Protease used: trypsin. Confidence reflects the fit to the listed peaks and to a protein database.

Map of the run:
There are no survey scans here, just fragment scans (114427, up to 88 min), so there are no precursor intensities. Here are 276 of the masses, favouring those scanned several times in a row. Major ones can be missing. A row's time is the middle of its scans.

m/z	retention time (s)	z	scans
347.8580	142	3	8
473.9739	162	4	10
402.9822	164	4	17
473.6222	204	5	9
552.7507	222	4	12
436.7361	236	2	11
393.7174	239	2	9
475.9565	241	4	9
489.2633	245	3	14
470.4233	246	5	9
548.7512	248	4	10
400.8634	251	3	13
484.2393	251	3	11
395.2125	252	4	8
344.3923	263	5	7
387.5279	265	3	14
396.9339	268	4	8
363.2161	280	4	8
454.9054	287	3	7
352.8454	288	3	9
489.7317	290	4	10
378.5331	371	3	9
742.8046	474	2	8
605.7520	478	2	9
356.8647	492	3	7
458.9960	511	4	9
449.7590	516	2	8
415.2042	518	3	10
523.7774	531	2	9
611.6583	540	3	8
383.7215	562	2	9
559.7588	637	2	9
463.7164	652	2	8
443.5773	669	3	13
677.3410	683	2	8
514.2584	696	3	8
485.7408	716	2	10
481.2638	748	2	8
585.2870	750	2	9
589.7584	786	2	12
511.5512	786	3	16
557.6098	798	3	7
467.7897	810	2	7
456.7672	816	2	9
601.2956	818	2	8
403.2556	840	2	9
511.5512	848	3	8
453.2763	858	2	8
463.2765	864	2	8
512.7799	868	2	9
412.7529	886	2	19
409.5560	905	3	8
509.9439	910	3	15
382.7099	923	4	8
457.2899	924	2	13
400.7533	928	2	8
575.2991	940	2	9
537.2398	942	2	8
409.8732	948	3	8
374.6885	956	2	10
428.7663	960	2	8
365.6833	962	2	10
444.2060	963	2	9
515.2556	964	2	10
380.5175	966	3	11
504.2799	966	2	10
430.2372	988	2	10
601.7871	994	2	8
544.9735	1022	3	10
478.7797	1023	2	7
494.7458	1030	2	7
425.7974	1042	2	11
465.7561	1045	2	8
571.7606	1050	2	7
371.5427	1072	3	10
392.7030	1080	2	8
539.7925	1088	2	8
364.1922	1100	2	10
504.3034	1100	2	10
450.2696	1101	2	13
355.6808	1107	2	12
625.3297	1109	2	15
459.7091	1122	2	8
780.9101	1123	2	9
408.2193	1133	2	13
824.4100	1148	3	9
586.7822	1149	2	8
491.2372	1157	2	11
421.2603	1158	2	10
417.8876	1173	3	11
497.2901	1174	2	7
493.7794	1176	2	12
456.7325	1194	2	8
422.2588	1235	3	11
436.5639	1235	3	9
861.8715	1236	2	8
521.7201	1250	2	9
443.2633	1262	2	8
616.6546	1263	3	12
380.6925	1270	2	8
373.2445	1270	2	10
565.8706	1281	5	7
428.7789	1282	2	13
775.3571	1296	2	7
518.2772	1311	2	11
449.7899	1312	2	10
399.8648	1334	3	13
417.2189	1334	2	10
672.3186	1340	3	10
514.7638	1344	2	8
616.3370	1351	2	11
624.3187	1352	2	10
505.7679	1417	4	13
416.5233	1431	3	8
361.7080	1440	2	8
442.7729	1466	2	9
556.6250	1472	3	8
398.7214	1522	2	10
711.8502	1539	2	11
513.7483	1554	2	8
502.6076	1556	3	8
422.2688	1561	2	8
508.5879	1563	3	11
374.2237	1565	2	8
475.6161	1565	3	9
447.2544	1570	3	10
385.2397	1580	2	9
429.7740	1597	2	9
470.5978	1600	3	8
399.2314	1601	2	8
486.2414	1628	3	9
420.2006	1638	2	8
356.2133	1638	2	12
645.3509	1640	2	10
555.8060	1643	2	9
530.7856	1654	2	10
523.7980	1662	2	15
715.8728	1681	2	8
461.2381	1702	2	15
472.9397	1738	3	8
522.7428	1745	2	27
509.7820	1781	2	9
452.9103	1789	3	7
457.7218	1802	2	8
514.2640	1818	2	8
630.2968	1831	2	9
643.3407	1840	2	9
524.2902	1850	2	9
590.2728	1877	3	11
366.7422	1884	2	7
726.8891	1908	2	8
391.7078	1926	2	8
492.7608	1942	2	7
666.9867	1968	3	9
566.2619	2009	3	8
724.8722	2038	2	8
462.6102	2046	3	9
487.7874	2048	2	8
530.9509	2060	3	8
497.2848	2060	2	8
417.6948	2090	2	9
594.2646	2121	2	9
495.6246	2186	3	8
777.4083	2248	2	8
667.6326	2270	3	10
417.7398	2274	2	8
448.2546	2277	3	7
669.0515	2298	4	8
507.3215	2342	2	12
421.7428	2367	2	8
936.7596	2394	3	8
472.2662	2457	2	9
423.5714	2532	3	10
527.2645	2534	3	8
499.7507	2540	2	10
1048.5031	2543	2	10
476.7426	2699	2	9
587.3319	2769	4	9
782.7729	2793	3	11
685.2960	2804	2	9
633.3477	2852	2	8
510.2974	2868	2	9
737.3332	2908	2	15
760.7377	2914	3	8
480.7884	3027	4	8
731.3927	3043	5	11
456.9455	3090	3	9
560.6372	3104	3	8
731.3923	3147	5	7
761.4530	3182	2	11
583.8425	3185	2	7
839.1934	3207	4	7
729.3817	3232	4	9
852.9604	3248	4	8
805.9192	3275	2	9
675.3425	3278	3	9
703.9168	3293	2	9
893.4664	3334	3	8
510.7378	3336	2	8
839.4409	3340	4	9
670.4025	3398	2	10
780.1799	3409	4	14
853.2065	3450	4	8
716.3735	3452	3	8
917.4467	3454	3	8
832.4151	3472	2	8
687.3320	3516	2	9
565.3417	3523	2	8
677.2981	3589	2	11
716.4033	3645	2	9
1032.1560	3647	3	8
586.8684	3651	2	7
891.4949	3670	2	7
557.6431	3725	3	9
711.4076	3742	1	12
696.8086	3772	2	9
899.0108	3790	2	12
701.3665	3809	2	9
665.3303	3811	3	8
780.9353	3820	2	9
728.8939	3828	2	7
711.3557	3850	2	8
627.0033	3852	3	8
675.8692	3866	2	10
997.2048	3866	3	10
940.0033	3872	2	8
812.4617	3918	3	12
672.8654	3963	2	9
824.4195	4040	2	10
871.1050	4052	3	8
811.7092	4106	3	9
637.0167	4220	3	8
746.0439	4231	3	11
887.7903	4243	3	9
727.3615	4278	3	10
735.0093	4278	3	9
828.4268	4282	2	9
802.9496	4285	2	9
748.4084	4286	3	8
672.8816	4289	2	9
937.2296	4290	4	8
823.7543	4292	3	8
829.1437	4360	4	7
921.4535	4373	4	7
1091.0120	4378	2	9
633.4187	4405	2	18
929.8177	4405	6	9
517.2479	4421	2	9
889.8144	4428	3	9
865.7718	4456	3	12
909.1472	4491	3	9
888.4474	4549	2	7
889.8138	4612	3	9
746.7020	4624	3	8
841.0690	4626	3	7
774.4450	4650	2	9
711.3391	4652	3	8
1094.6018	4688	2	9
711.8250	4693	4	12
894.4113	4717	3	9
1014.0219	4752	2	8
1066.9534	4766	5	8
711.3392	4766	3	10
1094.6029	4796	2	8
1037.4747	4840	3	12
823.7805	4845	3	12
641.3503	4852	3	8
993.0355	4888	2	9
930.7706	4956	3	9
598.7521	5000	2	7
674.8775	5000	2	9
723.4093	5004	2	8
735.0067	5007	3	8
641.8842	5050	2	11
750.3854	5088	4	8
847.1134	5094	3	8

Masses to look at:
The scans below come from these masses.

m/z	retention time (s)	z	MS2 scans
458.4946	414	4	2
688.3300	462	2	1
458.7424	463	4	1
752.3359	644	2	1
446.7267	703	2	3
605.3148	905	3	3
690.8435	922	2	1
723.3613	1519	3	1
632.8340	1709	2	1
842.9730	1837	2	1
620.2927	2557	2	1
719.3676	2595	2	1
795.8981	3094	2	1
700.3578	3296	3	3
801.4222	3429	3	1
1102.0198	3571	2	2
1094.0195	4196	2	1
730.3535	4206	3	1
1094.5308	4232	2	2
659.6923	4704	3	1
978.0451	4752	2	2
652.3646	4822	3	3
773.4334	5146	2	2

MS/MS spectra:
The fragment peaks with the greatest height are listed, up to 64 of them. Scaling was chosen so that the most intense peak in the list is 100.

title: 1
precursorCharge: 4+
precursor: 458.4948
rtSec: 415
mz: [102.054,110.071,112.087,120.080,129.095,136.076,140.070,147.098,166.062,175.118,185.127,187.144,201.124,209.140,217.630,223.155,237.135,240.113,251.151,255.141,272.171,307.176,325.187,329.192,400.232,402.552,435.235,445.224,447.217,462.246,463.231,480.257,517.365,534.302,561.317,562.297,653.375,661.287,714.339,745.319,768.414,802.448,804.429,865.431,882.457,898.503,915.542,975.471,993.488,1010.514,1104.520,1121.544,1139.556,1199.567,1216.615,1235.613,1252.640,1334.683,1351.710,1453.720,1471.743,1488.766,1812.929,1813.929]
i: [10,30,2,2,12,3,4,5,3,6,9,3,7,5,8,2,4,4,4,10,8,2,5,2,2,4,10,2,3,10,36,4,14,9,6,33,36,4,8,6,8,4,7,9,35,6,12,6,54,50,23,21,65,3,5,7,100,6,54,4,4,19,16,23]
Peptide candidates:
1. QTIHVLEQNDRPQPR | 0.99
Peak assignments:
175.12 y1
272.17 y2
400.23 y3
768.41 y6
882.46 y7
1010.51 y8
1139.56 y9
1252.64 y10
1351.71 y11
1488.77 y12
480.26 b4
1334.68 b11
865.43 y7-17
993.49 y8-17
1121.54 y9-18
1235.61 y10-17
1471.74 y12-17
325.19 b3-18
462.25 b4-18
463.23 b4-17
561.32 b5-18
562.30 b5-17
804.43 b7-17
209.14 int HV-28
223.16 int IH-28
237.14 int HV
251.15 int IH
102.05 immonium E
110.07 immonium H
112.09 immonium R-17

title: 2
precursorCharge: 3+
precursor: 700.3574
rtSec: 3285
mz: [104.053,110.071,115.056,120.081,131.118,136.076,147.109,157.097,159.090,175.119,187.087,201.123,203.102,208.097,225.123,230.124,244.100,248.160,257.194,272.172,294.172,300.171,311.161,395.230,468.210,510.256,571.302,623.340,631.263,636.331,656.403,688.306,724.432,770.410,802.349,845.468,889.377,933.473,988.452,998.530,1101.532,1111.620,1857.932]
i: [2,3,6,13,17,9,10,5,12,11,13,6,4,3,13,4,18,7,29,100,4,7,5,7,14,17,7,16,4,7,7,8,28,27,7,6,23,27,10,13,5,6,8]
Peptide candidates:
1. LQWLVDKDIVSNWDDPR | 0.99
Peak assignments:
175.12 y1
272.17 y2
688.31 y5
802.35 y6
889.38 y7
988.45 y8
1101.53 y9
1857.93 y15
998.53 b8
1111.62 b9
225.12 b2-17
159.09 immonium W

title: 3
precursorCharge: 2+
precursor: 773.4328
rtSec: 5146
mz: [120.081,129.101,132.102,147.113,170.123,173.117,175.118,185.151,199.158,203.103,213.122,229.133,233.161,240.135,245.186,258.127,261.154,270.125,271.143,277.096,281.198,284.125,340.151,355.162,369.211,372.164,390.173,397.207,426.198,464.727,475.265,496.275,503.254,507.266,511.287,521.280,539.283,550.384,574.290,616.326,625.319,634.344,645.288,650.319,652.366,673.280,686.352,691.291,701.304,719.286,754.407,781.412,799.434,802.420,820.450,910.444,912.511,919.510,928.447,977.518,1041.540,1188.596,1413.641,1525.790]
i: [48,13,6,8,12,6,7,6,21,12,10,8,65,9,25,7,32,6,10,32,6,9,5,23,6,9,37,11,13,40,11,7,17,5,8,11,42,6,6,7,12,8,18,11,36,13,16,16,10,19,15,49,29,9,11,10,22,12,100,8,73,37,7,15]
Peptide candidates:
1. FLPAADALLEM(ox)IIL | 0.85
2. none of these | 0.15
Peak assignments:
132.10 y1
245.19 y2
634.34 y5
686.35 b7
799.43 b8
912.51 b9
1188.60 b11
240.14 int PAA
355.16 int PAAD
426.20 int PAADA
503.25 int LLEM(ox)
539.28 int PAADAL
120.08 immonium F

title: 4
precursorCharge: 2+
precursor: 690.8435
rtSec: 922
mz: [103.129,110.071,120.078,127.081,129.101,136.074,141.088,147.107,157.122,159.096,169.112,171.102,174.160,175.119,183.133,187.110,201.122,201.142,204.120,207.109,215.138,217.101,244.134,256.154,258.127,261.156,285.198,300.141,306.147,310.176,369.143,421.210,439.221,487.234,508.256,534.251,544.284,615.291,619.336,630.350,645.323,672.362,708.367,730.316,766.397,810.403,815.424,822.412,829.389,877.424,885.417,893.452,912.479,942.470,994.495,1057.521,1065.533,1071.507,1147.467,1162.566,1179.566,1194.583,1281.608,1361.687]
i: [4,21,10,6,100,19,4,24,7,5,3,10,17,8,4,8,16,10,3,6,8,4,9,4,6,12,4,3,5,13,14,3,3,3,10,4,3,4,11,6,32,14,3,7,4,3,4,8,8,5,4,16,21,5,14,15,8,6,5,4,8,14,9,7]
Peptide candidates:
1. VSHYQDVLEYK | 0.99
Peak assignments:
310.18 y2
439.22 y3
766.40 y6
1057.52 y8
1194.58 y9
1281.61 y10
187.11 b2
487.23 b4
615.29 b5
730.32 b6
829.39 b7
942.47 b8
1071.51 b9
129.10 y1-18
421.21 y3-18
877.42 y7-17
110.07 immonium H
136.07 immonium Y

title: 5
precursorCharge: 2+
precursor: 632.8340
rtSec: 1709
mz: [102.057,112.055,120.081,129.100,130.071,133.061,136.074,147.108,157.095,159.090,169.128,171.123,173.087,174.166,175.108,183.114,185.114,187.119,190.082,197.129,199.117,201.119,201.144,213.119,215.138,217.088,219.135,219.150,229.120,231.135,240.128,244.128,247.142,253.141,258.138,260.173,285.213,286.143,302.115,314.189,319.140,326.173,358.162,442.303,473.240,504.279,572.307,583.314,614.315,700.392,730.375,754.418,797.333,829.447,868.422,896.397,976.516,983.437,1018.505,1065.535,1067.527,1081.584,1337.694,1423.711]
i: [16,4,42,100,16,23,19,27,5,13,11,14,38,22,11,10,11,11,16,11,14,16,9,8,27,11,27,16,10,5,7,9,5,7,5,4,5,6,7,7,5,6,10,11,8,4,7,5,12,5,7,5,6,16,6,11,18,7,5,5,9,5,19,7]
Peptide candidates:
1. FVEKPVEFVGN | 0.90
Peak assignments:
133.06 y1
190.08 y2
1018.51 y9
247.14 b2
504.28 b4
700.39 b6
829.45 b7
976.52 b8
583.31 b5-18
219.15 a2
120.08 immonium F

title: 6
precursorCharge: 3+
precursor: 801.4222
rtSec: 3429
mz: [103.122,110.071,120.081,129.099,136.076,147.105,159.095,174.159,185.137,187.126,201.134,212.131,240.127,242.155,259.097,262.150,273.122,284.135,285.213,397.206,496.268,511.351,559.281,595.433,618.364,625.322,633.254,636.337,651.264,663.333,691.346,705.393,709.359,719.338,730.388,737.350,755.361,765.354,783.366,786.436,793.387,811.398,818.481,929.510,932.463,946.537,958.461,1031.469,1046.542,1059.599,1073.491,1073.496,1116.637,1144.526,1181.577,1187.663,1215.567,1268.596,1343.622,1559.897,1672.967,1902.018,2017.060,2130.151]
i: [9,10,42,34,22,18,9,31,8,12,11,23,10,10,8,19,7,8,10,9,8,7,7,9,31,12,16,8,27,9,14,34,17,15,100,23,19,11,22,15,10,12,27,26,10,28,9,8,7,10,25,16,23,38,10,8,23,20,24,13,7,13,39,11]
Peptide candidates:
1. LGDTHSSIFDAAAGIQLSPQFVK | 0.90
Peak assignments:
618.36 y5
705.39 y6
818.48 y7
946.54 y8
1116.64 y10
1187.66 y11
811.40 b8
958.46 b9
1073.49 b10
1144.53 b11
1215.57 b12
1343.62 b14
929.51 y8-17
793.39 b8-18
1268.60 b13-18
932.46 b19-18^2
110.07 immonium H
120.08 immonium F

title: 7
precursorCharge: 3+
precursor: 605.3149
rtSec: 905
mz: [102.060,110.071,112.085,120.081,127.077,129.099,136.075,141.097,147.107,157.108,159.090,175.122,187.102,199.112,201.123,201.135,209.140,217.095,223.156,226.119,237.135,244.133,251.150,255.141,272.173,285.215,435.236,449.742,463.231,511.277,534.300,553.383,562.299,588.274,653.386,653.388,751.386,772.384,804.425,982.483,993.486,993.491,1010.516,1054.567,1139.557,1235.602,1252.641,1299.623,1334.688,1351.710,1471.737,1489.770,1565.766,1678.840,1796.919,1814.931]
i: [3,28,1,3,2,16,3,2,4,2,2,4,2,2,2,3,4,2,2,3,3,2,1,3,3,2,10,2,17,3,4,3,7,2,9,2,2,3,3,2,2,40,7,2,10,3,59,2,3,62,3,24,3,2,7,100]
Relative to scan 1, the neutral mass is about 17.03 Da lighter. Shared peaks include scan 1's y2, y8, y9, y10 and y11. Moved by the same mass: scan 1's b4 to 463.23.
Peptide candidates:
1. (pyro)-QTIHVLEQNDRPQPR | 0.99
Peak assignments:
272.17 y2
653.39 y5
1010.52 y8
1139.56 y9
1252.64 y10
1351.71 y11
463.23 b4
562.30 b5
804.43 b7
157.11 y1-18
751.39 y6-17
993.49 y8-17
1334.69 y11-17
1471.74 y12-17
435.24 a4
209.14 int HV-28
223.16 int IH-28
226.12 int PQ
237.14 int HV
251.15 int IH
110.07 immonium H

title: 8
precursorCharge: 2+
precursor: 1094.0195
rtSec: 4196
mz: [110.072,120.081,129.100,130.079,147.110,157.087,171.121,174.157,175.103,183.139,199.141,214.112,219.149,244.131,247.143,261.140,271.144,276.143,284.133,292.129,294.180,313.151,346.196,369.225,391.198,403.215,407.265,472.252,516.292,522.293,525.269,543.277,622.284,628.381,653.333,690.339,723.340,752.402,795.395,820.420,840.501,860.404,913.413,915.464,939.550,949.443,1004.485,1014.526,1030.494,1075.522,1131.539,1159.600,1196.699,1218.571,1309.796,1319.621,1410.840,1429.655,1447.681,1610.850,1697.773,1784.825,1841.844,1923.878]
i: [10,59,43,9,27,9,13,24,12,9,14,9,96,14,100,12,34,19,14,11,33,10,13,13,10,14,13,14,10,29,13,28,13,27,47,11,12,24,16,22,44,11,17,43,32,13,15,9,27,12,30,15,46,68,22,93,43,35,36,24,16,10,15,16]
Peptide candidates:
1. FVVGSSYQTSTDYVMDIFK | 0.99
Peak assignments:
294.18 y2
407.27 y3
522.29 y4
653.33 y5
752.40 y6
915.46 y7
1030.49 y8
1131.54 y9
1218.57 y10
1319.62 y11
1447.68 y12
1697.77 y14
1841.84 y16
247.14 b2
1923.88 y17-17
472.25 b5-18
219.15 a2
244.13 int VGS
292.13 int YQ
120.08 immonium F

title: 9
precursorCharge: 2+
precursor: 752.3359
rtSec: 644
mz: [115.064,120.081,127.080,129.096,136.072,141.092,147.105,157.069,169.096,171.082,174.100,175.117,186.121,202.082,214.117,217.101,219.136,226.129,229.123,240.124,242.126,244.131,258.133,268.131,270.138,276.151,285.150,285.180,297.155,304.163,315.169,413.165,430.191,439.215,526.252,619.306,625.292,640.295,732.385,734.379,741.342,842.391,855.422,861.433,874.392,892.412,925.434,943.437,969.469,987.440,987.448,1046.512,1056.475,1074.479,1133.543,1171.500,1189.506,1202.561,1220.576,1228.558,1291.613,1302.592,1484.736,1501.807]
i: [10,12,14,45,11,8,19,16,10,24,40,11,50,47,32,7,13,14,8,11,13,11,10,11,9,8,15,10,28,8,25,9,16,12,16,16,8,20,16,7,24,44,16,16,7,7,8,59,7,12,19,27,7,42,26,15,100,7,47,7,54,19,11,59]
Peptide candidates:
1. NSIDMTTTNSYEK | 0.99
Peak assignments:
439.22 y3
526.25 y4
640.30 y5
741.34 y6
842.39 y7
943.44 y8
1074.48 y9
1189.51 y10
1302.59 y11
202.08 b2
315.17 b3
430.19 b4
925.43 y8-18
1056.48 y9-18
1171.50 y10-18
297.16 b3-18
413.17 b4-17
Likely interfering peptide: NVASSGQELSVEER (2+, m/z 752.87): b2 214.12, y2 304.16, y5 619.31, y6 732.39, y7 861.43, y9 1046.51, y10 1133.54, y11 1220.58, y12 1291.61

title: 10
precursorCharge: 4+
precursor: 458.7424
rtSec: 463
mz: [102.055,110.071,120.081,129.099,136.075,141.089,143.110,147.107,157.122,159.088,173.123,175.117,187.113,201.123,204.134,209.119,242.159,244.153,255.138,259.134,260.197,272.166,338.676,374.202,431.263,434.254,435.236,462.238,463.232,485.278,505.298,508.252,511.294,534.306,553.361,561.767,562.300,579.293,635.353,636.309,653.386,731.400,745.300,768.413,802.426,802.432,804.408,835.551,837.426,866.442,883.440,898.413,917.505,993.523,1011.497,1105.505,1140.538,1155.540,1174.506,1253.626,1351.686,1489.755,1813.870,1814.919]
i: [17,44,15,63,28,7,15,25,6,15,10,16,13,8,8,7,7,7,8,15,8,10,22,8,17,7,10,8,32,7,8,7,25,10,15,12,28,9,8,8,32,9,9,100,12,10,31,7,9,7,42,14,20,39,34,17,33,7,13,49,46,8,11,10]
Against scan 1, this peptide measures about 0.99 Da heavier. Recurring here: that scan's y1 and y6. Shifted by that mass: that scan's y7 to 883.44, y8 to 1011.50, y9 to 1140.54, y10 to 1253.63, y12 to 1489.76.
Peptide candidates:
1. QTIHVLEQN(deam)DRPQPR | 0.98
Peak assignments:
175.12 y1
653.39 y5
768.41 y6
883.44 y7
1011.50 y8
1140.54 y9
1253.63 y10
1489.76 y12
561.77 y9-18^2
463.23 b4-17
562.30 b5-17
102.06 immonium E
110.07 immonium H

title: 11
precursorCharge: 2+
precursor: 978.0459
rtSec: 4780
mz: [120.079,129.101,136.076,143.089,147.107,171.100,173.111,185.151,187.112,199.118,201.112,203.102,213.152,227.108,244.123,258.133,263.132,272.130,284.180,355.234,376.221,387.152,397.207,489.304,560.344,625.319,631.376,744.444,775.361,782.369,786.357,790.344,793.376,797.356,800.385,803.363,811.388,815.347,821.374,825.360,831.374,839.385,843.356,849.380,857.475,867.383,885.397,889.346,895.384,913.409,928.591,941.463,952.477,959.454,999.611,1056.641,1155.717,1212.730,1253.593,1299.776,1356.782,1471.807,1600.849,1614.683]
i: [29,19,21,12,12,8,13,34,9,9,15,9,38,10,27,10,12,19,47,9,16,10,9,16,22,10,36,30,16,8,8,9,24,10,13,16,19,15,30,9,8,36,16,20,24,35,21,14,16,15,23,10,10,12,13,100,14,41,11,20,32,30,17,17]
Peptide candidates:
1. LVAAEDGSGVGAAIIAALTQK | 0.99
Peak assignments:
376.22 y3
489.30 y4
560.34 y5
631.38 y6
928.59 y9
999.61 y10
1056.64 y11
1155.72 y12
1212.73 y13
1299.78 y14
1356.78 y15
1471.81 y16
1600.85 y17
355.23 b4
800.39 b9
129.10 y1-18
782.37 b9-18
387.15 int AAED

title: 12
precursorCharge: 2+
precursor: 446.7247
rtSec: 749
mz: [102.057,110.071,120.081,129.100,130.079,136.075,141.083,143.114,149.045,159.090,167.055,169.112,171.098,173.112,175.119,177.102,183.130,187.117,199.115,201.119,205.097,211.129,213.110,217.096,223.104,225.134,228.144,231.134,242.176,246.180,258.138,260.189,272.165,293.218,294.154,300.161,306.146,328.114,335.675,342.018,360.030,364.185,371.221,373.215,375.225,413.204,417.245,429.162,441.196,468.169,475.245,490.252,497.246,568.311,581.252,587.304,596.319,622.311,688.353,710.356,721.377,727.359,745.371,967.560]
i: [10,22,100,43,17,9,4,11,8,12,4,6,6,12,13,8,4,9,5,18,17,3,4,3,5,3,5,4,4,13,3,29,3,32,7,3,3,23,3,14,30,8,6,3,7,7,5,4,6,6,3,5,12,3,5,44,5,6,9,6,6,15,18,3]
Peptide candidates:
1. FGTPDDLK | 0.99
Peak assignments:
375.23 y3
490.25 y4
587.30 y5
294.15 y5^2
688.35 y6
745.37 y7
205.10 b2
306.15 b3
335.68 y6-18^2
727.36 y7-18
364.19 y7-18^2
177.10 a2
328.11 int PDD
429.16 int TPDD
441.20 int PDDL
120.08 immonium F
Likely interfering peptide: ARPDGVNVINVGK (3+, m/z 446.92): b2 228.14, y4 417.25, b5 497.25, b6 596.32, b7 710.36

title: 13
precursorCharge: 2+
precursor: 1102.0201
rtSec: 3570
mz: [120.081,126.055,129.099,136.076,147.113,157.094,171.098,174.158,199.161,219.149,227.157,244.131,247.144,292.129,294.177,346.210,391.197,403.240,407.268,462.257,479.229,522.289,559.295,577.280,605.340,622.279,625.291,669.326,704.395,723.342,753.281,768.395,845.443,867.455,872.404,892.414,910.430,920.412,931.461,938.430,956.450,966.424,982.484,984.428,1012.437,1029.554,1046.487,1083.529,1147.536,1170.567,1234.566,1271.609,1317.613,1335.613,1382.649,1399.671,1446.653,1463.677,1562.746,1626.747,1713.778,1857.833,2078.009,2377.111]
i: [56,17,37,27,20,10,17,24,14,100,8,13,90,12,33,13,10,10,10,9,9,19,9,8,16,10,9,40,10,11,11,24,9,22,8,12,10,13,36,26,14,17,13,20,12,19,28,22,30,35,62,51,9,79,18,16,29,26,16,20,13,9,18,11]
Against scan 8, this peptide measures about 16.00 Da heavier. Shared peaks include scan 8's b2, y2, y3 and y4. Shifted by that mass: scan 8's y5 to 669.33, y6 to 768.40, y7 to 931.46, y8 to 1046.49, y9 to 1147.54.
Peptide candidates:
1. FVVGSSYQTSTDYVM(ox)DIFK | 0.99
Peak assignments:
147.11 y1
294.18 y2
407.27 y3
522.29 y4
669.33 y5
768.40 y6
931.46 y7
1046.49 y8
1147.54 y9
1234.57 y10
1335.61 y11
1463.68 y12
1626.75 y13
1713.78 y14
1857.83 y16
247.14 b2
346.21 b3
403.24 b4
704.40 y6-64
982.48 y8-64
1170.57 y10-64
1271.61 y11-64
1317.61 y11-18
1399.67 y12-64
1446.65 y12-17
723.34 y12-18^2
1562.75 y13-64
920.41 y16-18^2
559.30 b6-18
219.15 a2
244.13 int VGS
292.13 int YQ
120.08 immonium F
136.08 immonium Y

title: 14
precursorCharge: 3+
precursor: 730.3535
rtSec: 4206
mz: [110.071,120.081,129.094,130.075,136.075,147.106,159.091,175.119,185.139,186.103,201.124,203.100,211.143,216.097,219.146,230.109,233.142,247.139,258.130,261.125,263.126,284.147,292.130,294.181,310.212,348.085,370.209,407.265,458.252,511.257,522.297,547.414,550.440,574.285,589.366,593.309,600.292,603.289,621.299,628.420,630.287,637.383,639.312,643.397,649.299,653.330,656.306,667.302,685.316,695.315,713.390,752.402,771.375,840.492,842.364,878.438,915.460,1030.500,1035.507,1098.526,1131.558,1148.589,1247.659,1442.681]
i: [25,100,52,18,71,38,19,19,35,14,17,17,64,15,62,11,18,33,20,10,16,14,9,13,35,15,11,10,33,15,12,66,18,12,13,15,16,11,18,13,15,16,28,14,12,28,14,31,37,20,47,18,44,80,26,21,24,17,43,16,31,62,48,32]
Peptide candidates:
1. FVVGSSYQTSTDYVMDIFK picked at isotope +2 | 0.98
Peak assignments:
294.18 y2
407.27 y3
522.30 y4
653.33 y5
752.40 y6
915.46 y7
1030.50 y8
1131.56 y9
247.14 b2
219.15 a2
120.08 immonium F
136.08 immonium Y

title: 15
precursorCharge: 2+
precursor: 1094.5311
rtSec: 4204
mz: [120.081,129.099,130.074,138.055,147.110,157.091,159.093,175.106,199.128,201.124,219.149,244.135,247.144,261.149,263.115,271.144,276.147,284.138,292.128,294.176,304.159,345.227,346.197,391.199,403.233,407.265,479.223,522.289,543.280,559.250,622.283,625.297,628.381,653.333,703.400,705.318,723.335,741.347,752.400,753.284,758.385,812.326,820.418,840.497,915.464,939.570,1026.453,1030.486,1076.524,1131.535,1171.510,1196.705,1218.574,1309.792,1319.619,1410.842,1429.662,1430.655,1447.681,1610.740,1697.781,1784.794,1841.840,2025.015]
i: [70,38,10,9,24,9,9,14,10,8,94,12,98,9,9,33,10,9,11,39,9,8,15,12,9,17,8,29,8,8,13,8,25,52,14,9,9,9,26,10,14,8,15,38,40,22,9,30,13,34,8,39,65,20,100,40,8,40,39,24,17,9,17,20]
Peptide candidates:
1. FVVGSSYQTSTDYVMDIFK picked at isotope +1 | 0.90
Peak assignments:
147.11 y1
294.18 y2
407.27 y3
522.29 y4
653.33 y5
752.40 y6
915.46 y7
1030.49 y8
1131.54 y9
1218.57 y10
1319.62 y11
1447.68 y12
1610.74 y13
1697.78 y14
1784.79 y15
1841.84 y16
247.14 b2
403.23 b4
1429.66 y12-18
1430.66 y12-17
219.15 a2
292.13 int YQ
120.08 immonium F

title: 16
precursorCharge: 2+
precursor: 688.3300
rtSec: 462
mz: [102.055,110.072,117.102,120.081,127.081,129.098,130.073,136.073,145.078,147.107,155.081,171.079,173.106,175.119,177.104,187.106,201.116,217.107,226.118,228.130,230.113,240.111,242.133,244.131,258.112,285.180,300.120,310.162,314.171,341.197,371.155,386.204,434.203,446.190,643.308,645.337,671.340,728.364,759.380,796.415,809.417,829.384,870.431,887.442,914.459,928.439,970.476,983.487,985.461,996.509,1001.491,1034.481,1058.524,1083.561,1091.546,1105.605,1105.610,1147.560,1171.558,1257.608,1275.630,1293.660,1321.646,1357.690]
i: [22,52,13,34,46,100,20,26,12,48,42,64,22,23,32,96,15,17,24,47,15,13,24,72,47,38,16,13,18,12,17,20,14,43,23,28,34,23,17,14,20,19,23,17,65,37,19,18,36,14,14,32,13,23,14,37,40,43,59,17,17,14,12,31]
Peptide candidates: none found

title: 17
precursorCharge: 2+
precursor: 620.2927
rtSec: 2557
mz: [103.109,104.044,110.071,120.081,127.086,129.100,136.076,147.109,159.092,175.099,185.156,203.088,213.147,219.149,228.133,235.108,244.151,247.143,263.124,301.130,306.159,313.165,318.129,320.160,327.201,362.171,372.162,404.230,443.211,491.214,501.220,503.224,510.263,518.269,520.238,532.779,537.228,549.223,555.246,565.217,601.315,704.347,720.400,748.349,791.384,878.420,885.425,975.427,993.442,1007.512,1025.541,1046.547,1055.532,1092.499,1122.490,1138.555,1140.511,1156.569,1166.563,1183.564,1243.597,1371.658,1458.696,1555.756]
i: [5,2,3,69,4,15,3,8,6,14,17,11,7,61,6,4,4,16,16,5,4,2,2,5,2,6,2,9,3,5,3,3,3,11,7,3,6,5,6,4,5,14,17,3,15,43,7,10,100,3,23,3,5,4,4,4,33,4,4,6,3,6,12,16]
Peptide candidates:
1. VFDSSWNWAK | 0.99
Peak assignments:
404.23 y3
518.27 y4
704.35 y5
791.38 y6
878.42 y7
993.44 y8
1140.51 y9
247.14 b2
362.17 b3
975.43 y8-18
1122.49 y9-18
219.15 a2
301.13 int WN
120.08 immonium F
159.09 immonium W

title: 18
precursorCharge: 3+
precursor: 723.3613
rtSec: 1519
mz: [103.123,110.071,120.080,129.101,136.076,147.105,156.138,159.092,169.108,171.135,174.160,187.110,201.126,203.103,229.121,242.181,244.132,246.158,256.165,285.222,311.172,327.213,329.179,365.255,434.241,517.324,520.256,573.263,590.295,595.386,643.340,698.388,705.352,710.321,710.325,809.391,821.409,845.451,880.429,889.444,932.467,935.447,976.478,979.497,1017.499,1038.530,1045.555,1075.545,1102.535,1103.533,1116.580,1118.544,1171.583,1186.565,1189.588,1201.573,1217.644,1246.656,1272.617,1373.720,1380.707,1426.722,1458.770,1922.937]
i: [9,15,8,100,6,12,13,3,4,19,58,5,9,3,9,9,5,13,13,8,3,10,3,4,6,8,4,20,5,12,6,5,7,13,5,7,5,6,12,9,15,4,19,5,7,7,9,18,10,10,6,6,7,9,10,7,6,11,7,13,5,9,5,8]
Peptide candidates:
1. TRPETIFGDTAVAVHPDDAR | 0.99
Peak assignments:
246.16 y2
573.26 y5
710.32 y6
809.39 y7
880.43 y8
979.50 y9
698.39 b6
845.45 b7
1017.50 b9
1118.54 b10
1189.59 b11
1458.77 b14
1922.94 b18
1171.58 b11-18
327.21 a3
110.07 immonium H
120.08 immonium F

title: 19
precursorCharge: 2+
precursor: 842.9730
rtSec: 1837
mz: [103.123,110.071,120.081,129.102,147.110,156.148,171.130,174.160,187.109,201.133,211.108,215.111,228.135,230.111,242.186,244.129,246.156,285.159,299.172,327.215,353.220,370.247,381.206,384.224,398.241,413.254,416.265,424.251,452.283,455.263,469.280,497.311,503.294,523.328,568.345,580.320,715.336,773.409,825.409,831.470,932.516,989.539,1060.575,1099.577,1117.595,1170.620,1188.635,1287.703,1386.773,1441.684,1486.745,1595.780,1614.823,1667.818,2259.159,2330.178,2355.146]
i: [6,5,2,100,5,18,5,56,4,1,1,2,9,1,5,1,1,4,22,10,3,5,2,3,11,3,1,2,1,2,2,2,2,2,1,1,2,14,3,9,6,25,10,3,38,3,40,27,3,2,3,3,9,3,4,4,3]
Peptide candidates:
1. LNAVVAGAGTGGTISGIAR | 0.99
Peak assignments:
246.16 y2
416.27 y4
503.29 y5
831.47 y9
932.52 y10
989.54 y11
1060.58 y12
1117.60 y13
1188.64 y14
1287.70 y15
1386.77 y16
228.14 b2
299.17 b3
398.24 b4
497.31 b5
568.35 b6
1099.58 y13-18
1170.62 y14-18
211.11 b2-17
370.25 a4
384.22 int NAVV

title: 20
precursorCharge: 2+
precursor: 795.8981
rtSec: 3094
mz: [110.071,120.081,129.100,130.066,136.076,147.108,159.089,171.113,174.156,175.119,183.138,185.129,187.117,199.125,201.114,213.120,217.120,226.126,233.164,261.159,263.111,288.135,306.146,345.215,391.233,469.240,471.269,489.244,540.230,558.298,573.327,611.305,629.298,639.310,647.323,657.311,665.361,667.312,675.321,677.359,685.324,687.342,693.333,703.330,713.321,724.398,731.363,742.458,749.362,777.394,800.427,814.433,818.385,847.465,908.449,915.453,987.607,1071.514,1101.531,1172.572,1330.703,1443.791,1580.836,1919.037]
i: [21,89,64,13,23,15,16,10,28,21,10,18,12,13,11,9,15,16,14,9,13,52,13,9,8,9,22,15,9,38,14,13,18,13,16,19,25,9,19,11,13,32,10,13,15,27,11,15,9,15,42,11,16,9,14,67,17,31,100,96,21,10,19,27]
Peptide candidates:
1. GTFIAWDLESPAQR | 0.99
Peak assignments:
175.12 y1
471.27 y4
558.30 y5
687.34 y6
800.43 y7
915.45 y8
1101.53 y9
1172.57 y10
306.15 b3
288.14 b3-18
185.13 int IA
233.16 int FI-28
261.16 int FI
120.08 immonium F
Likely interfering peptide: FDTTPQLHLGFQALHQFQVR (3+, m/z 795.08): y6 814.43, y11 1330.70, y12 1443.79, y13 1580.84, y16 1919.04

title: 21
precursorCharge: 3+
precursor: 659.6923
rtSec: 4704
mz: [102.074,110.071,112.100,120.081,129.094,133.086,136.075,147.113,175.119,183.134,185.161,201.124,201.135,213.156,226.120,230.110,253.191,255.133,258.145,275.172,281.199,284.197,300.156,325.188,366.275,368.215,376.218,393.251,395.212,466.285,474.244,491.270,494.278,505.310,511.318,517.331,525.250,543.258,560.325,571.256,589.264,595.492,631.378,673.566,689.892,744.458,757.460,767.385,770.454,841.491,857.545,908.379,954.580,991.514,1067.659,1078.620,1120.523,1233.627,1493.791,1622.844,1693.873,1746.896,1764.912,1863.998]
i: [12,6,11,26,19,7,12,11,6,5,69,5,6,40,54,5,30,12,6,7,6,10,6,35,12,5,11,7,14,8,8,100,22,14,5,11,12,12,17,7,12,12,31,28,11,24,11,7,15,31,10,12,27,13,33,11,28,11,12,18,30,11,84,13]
Peptide candidates: none found

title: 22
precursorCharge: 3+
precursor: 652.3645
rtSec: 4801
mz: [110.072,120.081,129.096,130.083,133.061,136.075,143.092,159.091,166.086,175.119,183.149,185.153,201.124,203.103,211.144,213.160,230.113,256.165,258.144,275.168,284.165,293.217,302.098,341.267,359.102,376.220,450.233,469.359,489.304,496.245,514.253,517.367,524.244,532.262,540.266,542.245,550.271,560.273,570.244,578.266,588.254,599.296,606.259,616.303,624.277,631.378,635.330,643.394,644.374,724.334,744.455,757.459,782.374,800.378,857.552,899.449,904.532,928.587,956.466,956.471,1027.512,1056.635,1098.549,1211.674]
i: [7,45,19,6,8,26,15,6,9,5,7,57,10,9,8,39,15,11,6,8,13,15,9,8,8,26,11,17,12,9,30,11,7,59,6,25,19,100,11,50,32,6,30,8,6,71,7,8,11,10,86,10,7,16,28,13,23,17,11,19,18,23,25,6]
Same neutral mass as scan 11, at another charge and at about the same time. Recurring here: scan 11's b9, y3, y4, y6, y9 and y11.
Peptide candidates:
1. LVAAEDGSGVGAAIIAALTQK | 0.99
Peak assignments:
275.17 y2
376.22 y3
489.30 y4
631.38 y6
744.46 y7
857.55 y8
928.59 y9
1056.64 y11
213.16 b2
599.30 b6
800.38 b9
899.45 b10
956.47 b11
1027.51 b12
1098.55 b13
258.14 y2-17
782.37 b9-18
256.17 int AAI
302.10 int EDG

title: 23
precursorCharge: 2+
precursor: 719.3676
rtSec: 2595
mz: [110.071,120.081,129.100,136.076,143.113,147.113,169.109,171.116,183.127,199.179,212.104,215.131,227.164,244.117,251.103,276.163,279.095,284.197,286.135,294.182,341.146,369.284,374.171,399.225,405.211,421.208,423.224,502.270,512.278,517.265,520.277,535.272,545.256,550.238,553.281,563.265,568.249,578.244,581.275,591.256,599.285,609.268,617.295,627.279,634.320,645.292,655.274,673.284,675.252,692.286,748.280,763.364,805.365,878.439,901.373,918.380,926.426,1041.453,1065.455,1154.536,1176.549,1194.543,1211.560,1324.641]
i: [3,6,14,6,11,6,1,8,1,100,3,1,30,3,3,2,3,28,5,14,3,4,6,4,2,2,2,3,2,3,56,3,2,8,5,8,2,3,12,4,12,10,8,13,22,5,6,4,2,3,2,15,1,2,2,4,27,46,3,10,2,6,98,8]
Peptide candidates:
1. IIGLDYENPEFK | 0.99
Peak assignments:
147.11 y1
294.18 y2
423.22 y3
520.28 y4
634.32 y5
763.36 y6
926.43 y7
1041.45 y8
1154.54 y9
1211.56 y10
1324.64 y11
284.20 b3
405.21 y3-18
502.27 y4-18
617.30 y5-17
199.18 a2
212.10 int NP
341.15 int ENP
374.17 int PEF
399.23 int IGLD
120.08 immonium F
136.08 immonium Y

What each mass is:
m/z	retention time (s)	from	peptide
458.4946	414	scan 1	QTIHVLEQNDRPQPR
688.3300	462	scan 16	unlabelled
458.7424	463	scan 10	QTIHVLEQN(deam)DRPQPR
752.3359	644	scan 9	NSIDMTTTNSYEK
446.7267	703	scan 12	FGTPDDLK
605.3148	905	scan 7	(pyro)-QTIHVLEQNDRPQPR
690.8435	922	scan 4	VSHYQDVLEYK
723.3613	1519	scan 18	TRPETIFGDTAVAVHPDDAR
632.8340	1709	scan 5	FVEKPVEFVGN
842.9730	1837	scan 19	LNAVVAGAGTGGTISGIAR
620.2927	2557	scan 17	VFDSSWNWAK
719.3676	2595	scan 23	IIGLDYENPEFK
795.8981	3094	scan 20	GTFIAWDLESPAQR
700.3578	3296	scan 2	LQWLVDKDIVSNWDDPR
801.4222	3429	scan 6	LGDTHSSIFDAAAGIQLSPQFVK
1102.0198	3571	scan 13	FVVGSSYQTSTDYVM(ox)DIFK
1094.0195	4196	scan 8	FVVGSSYQTSTDYVMDIFK
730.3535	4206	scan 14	FVVGSSYQTSTDYVMDIFK picked at isotope +2
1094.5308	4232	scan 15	FVVGSSYQTSTDYVMDIFK picked at isotope +1
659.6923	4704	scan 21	unlabelled
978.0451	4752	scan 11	LVAAEDGSGVGAAIIAALTQK
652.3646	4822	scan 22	LVAAEDGSGVGAAIIAALTQK
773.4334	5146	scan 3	FLPAADALLEM(ox)IIL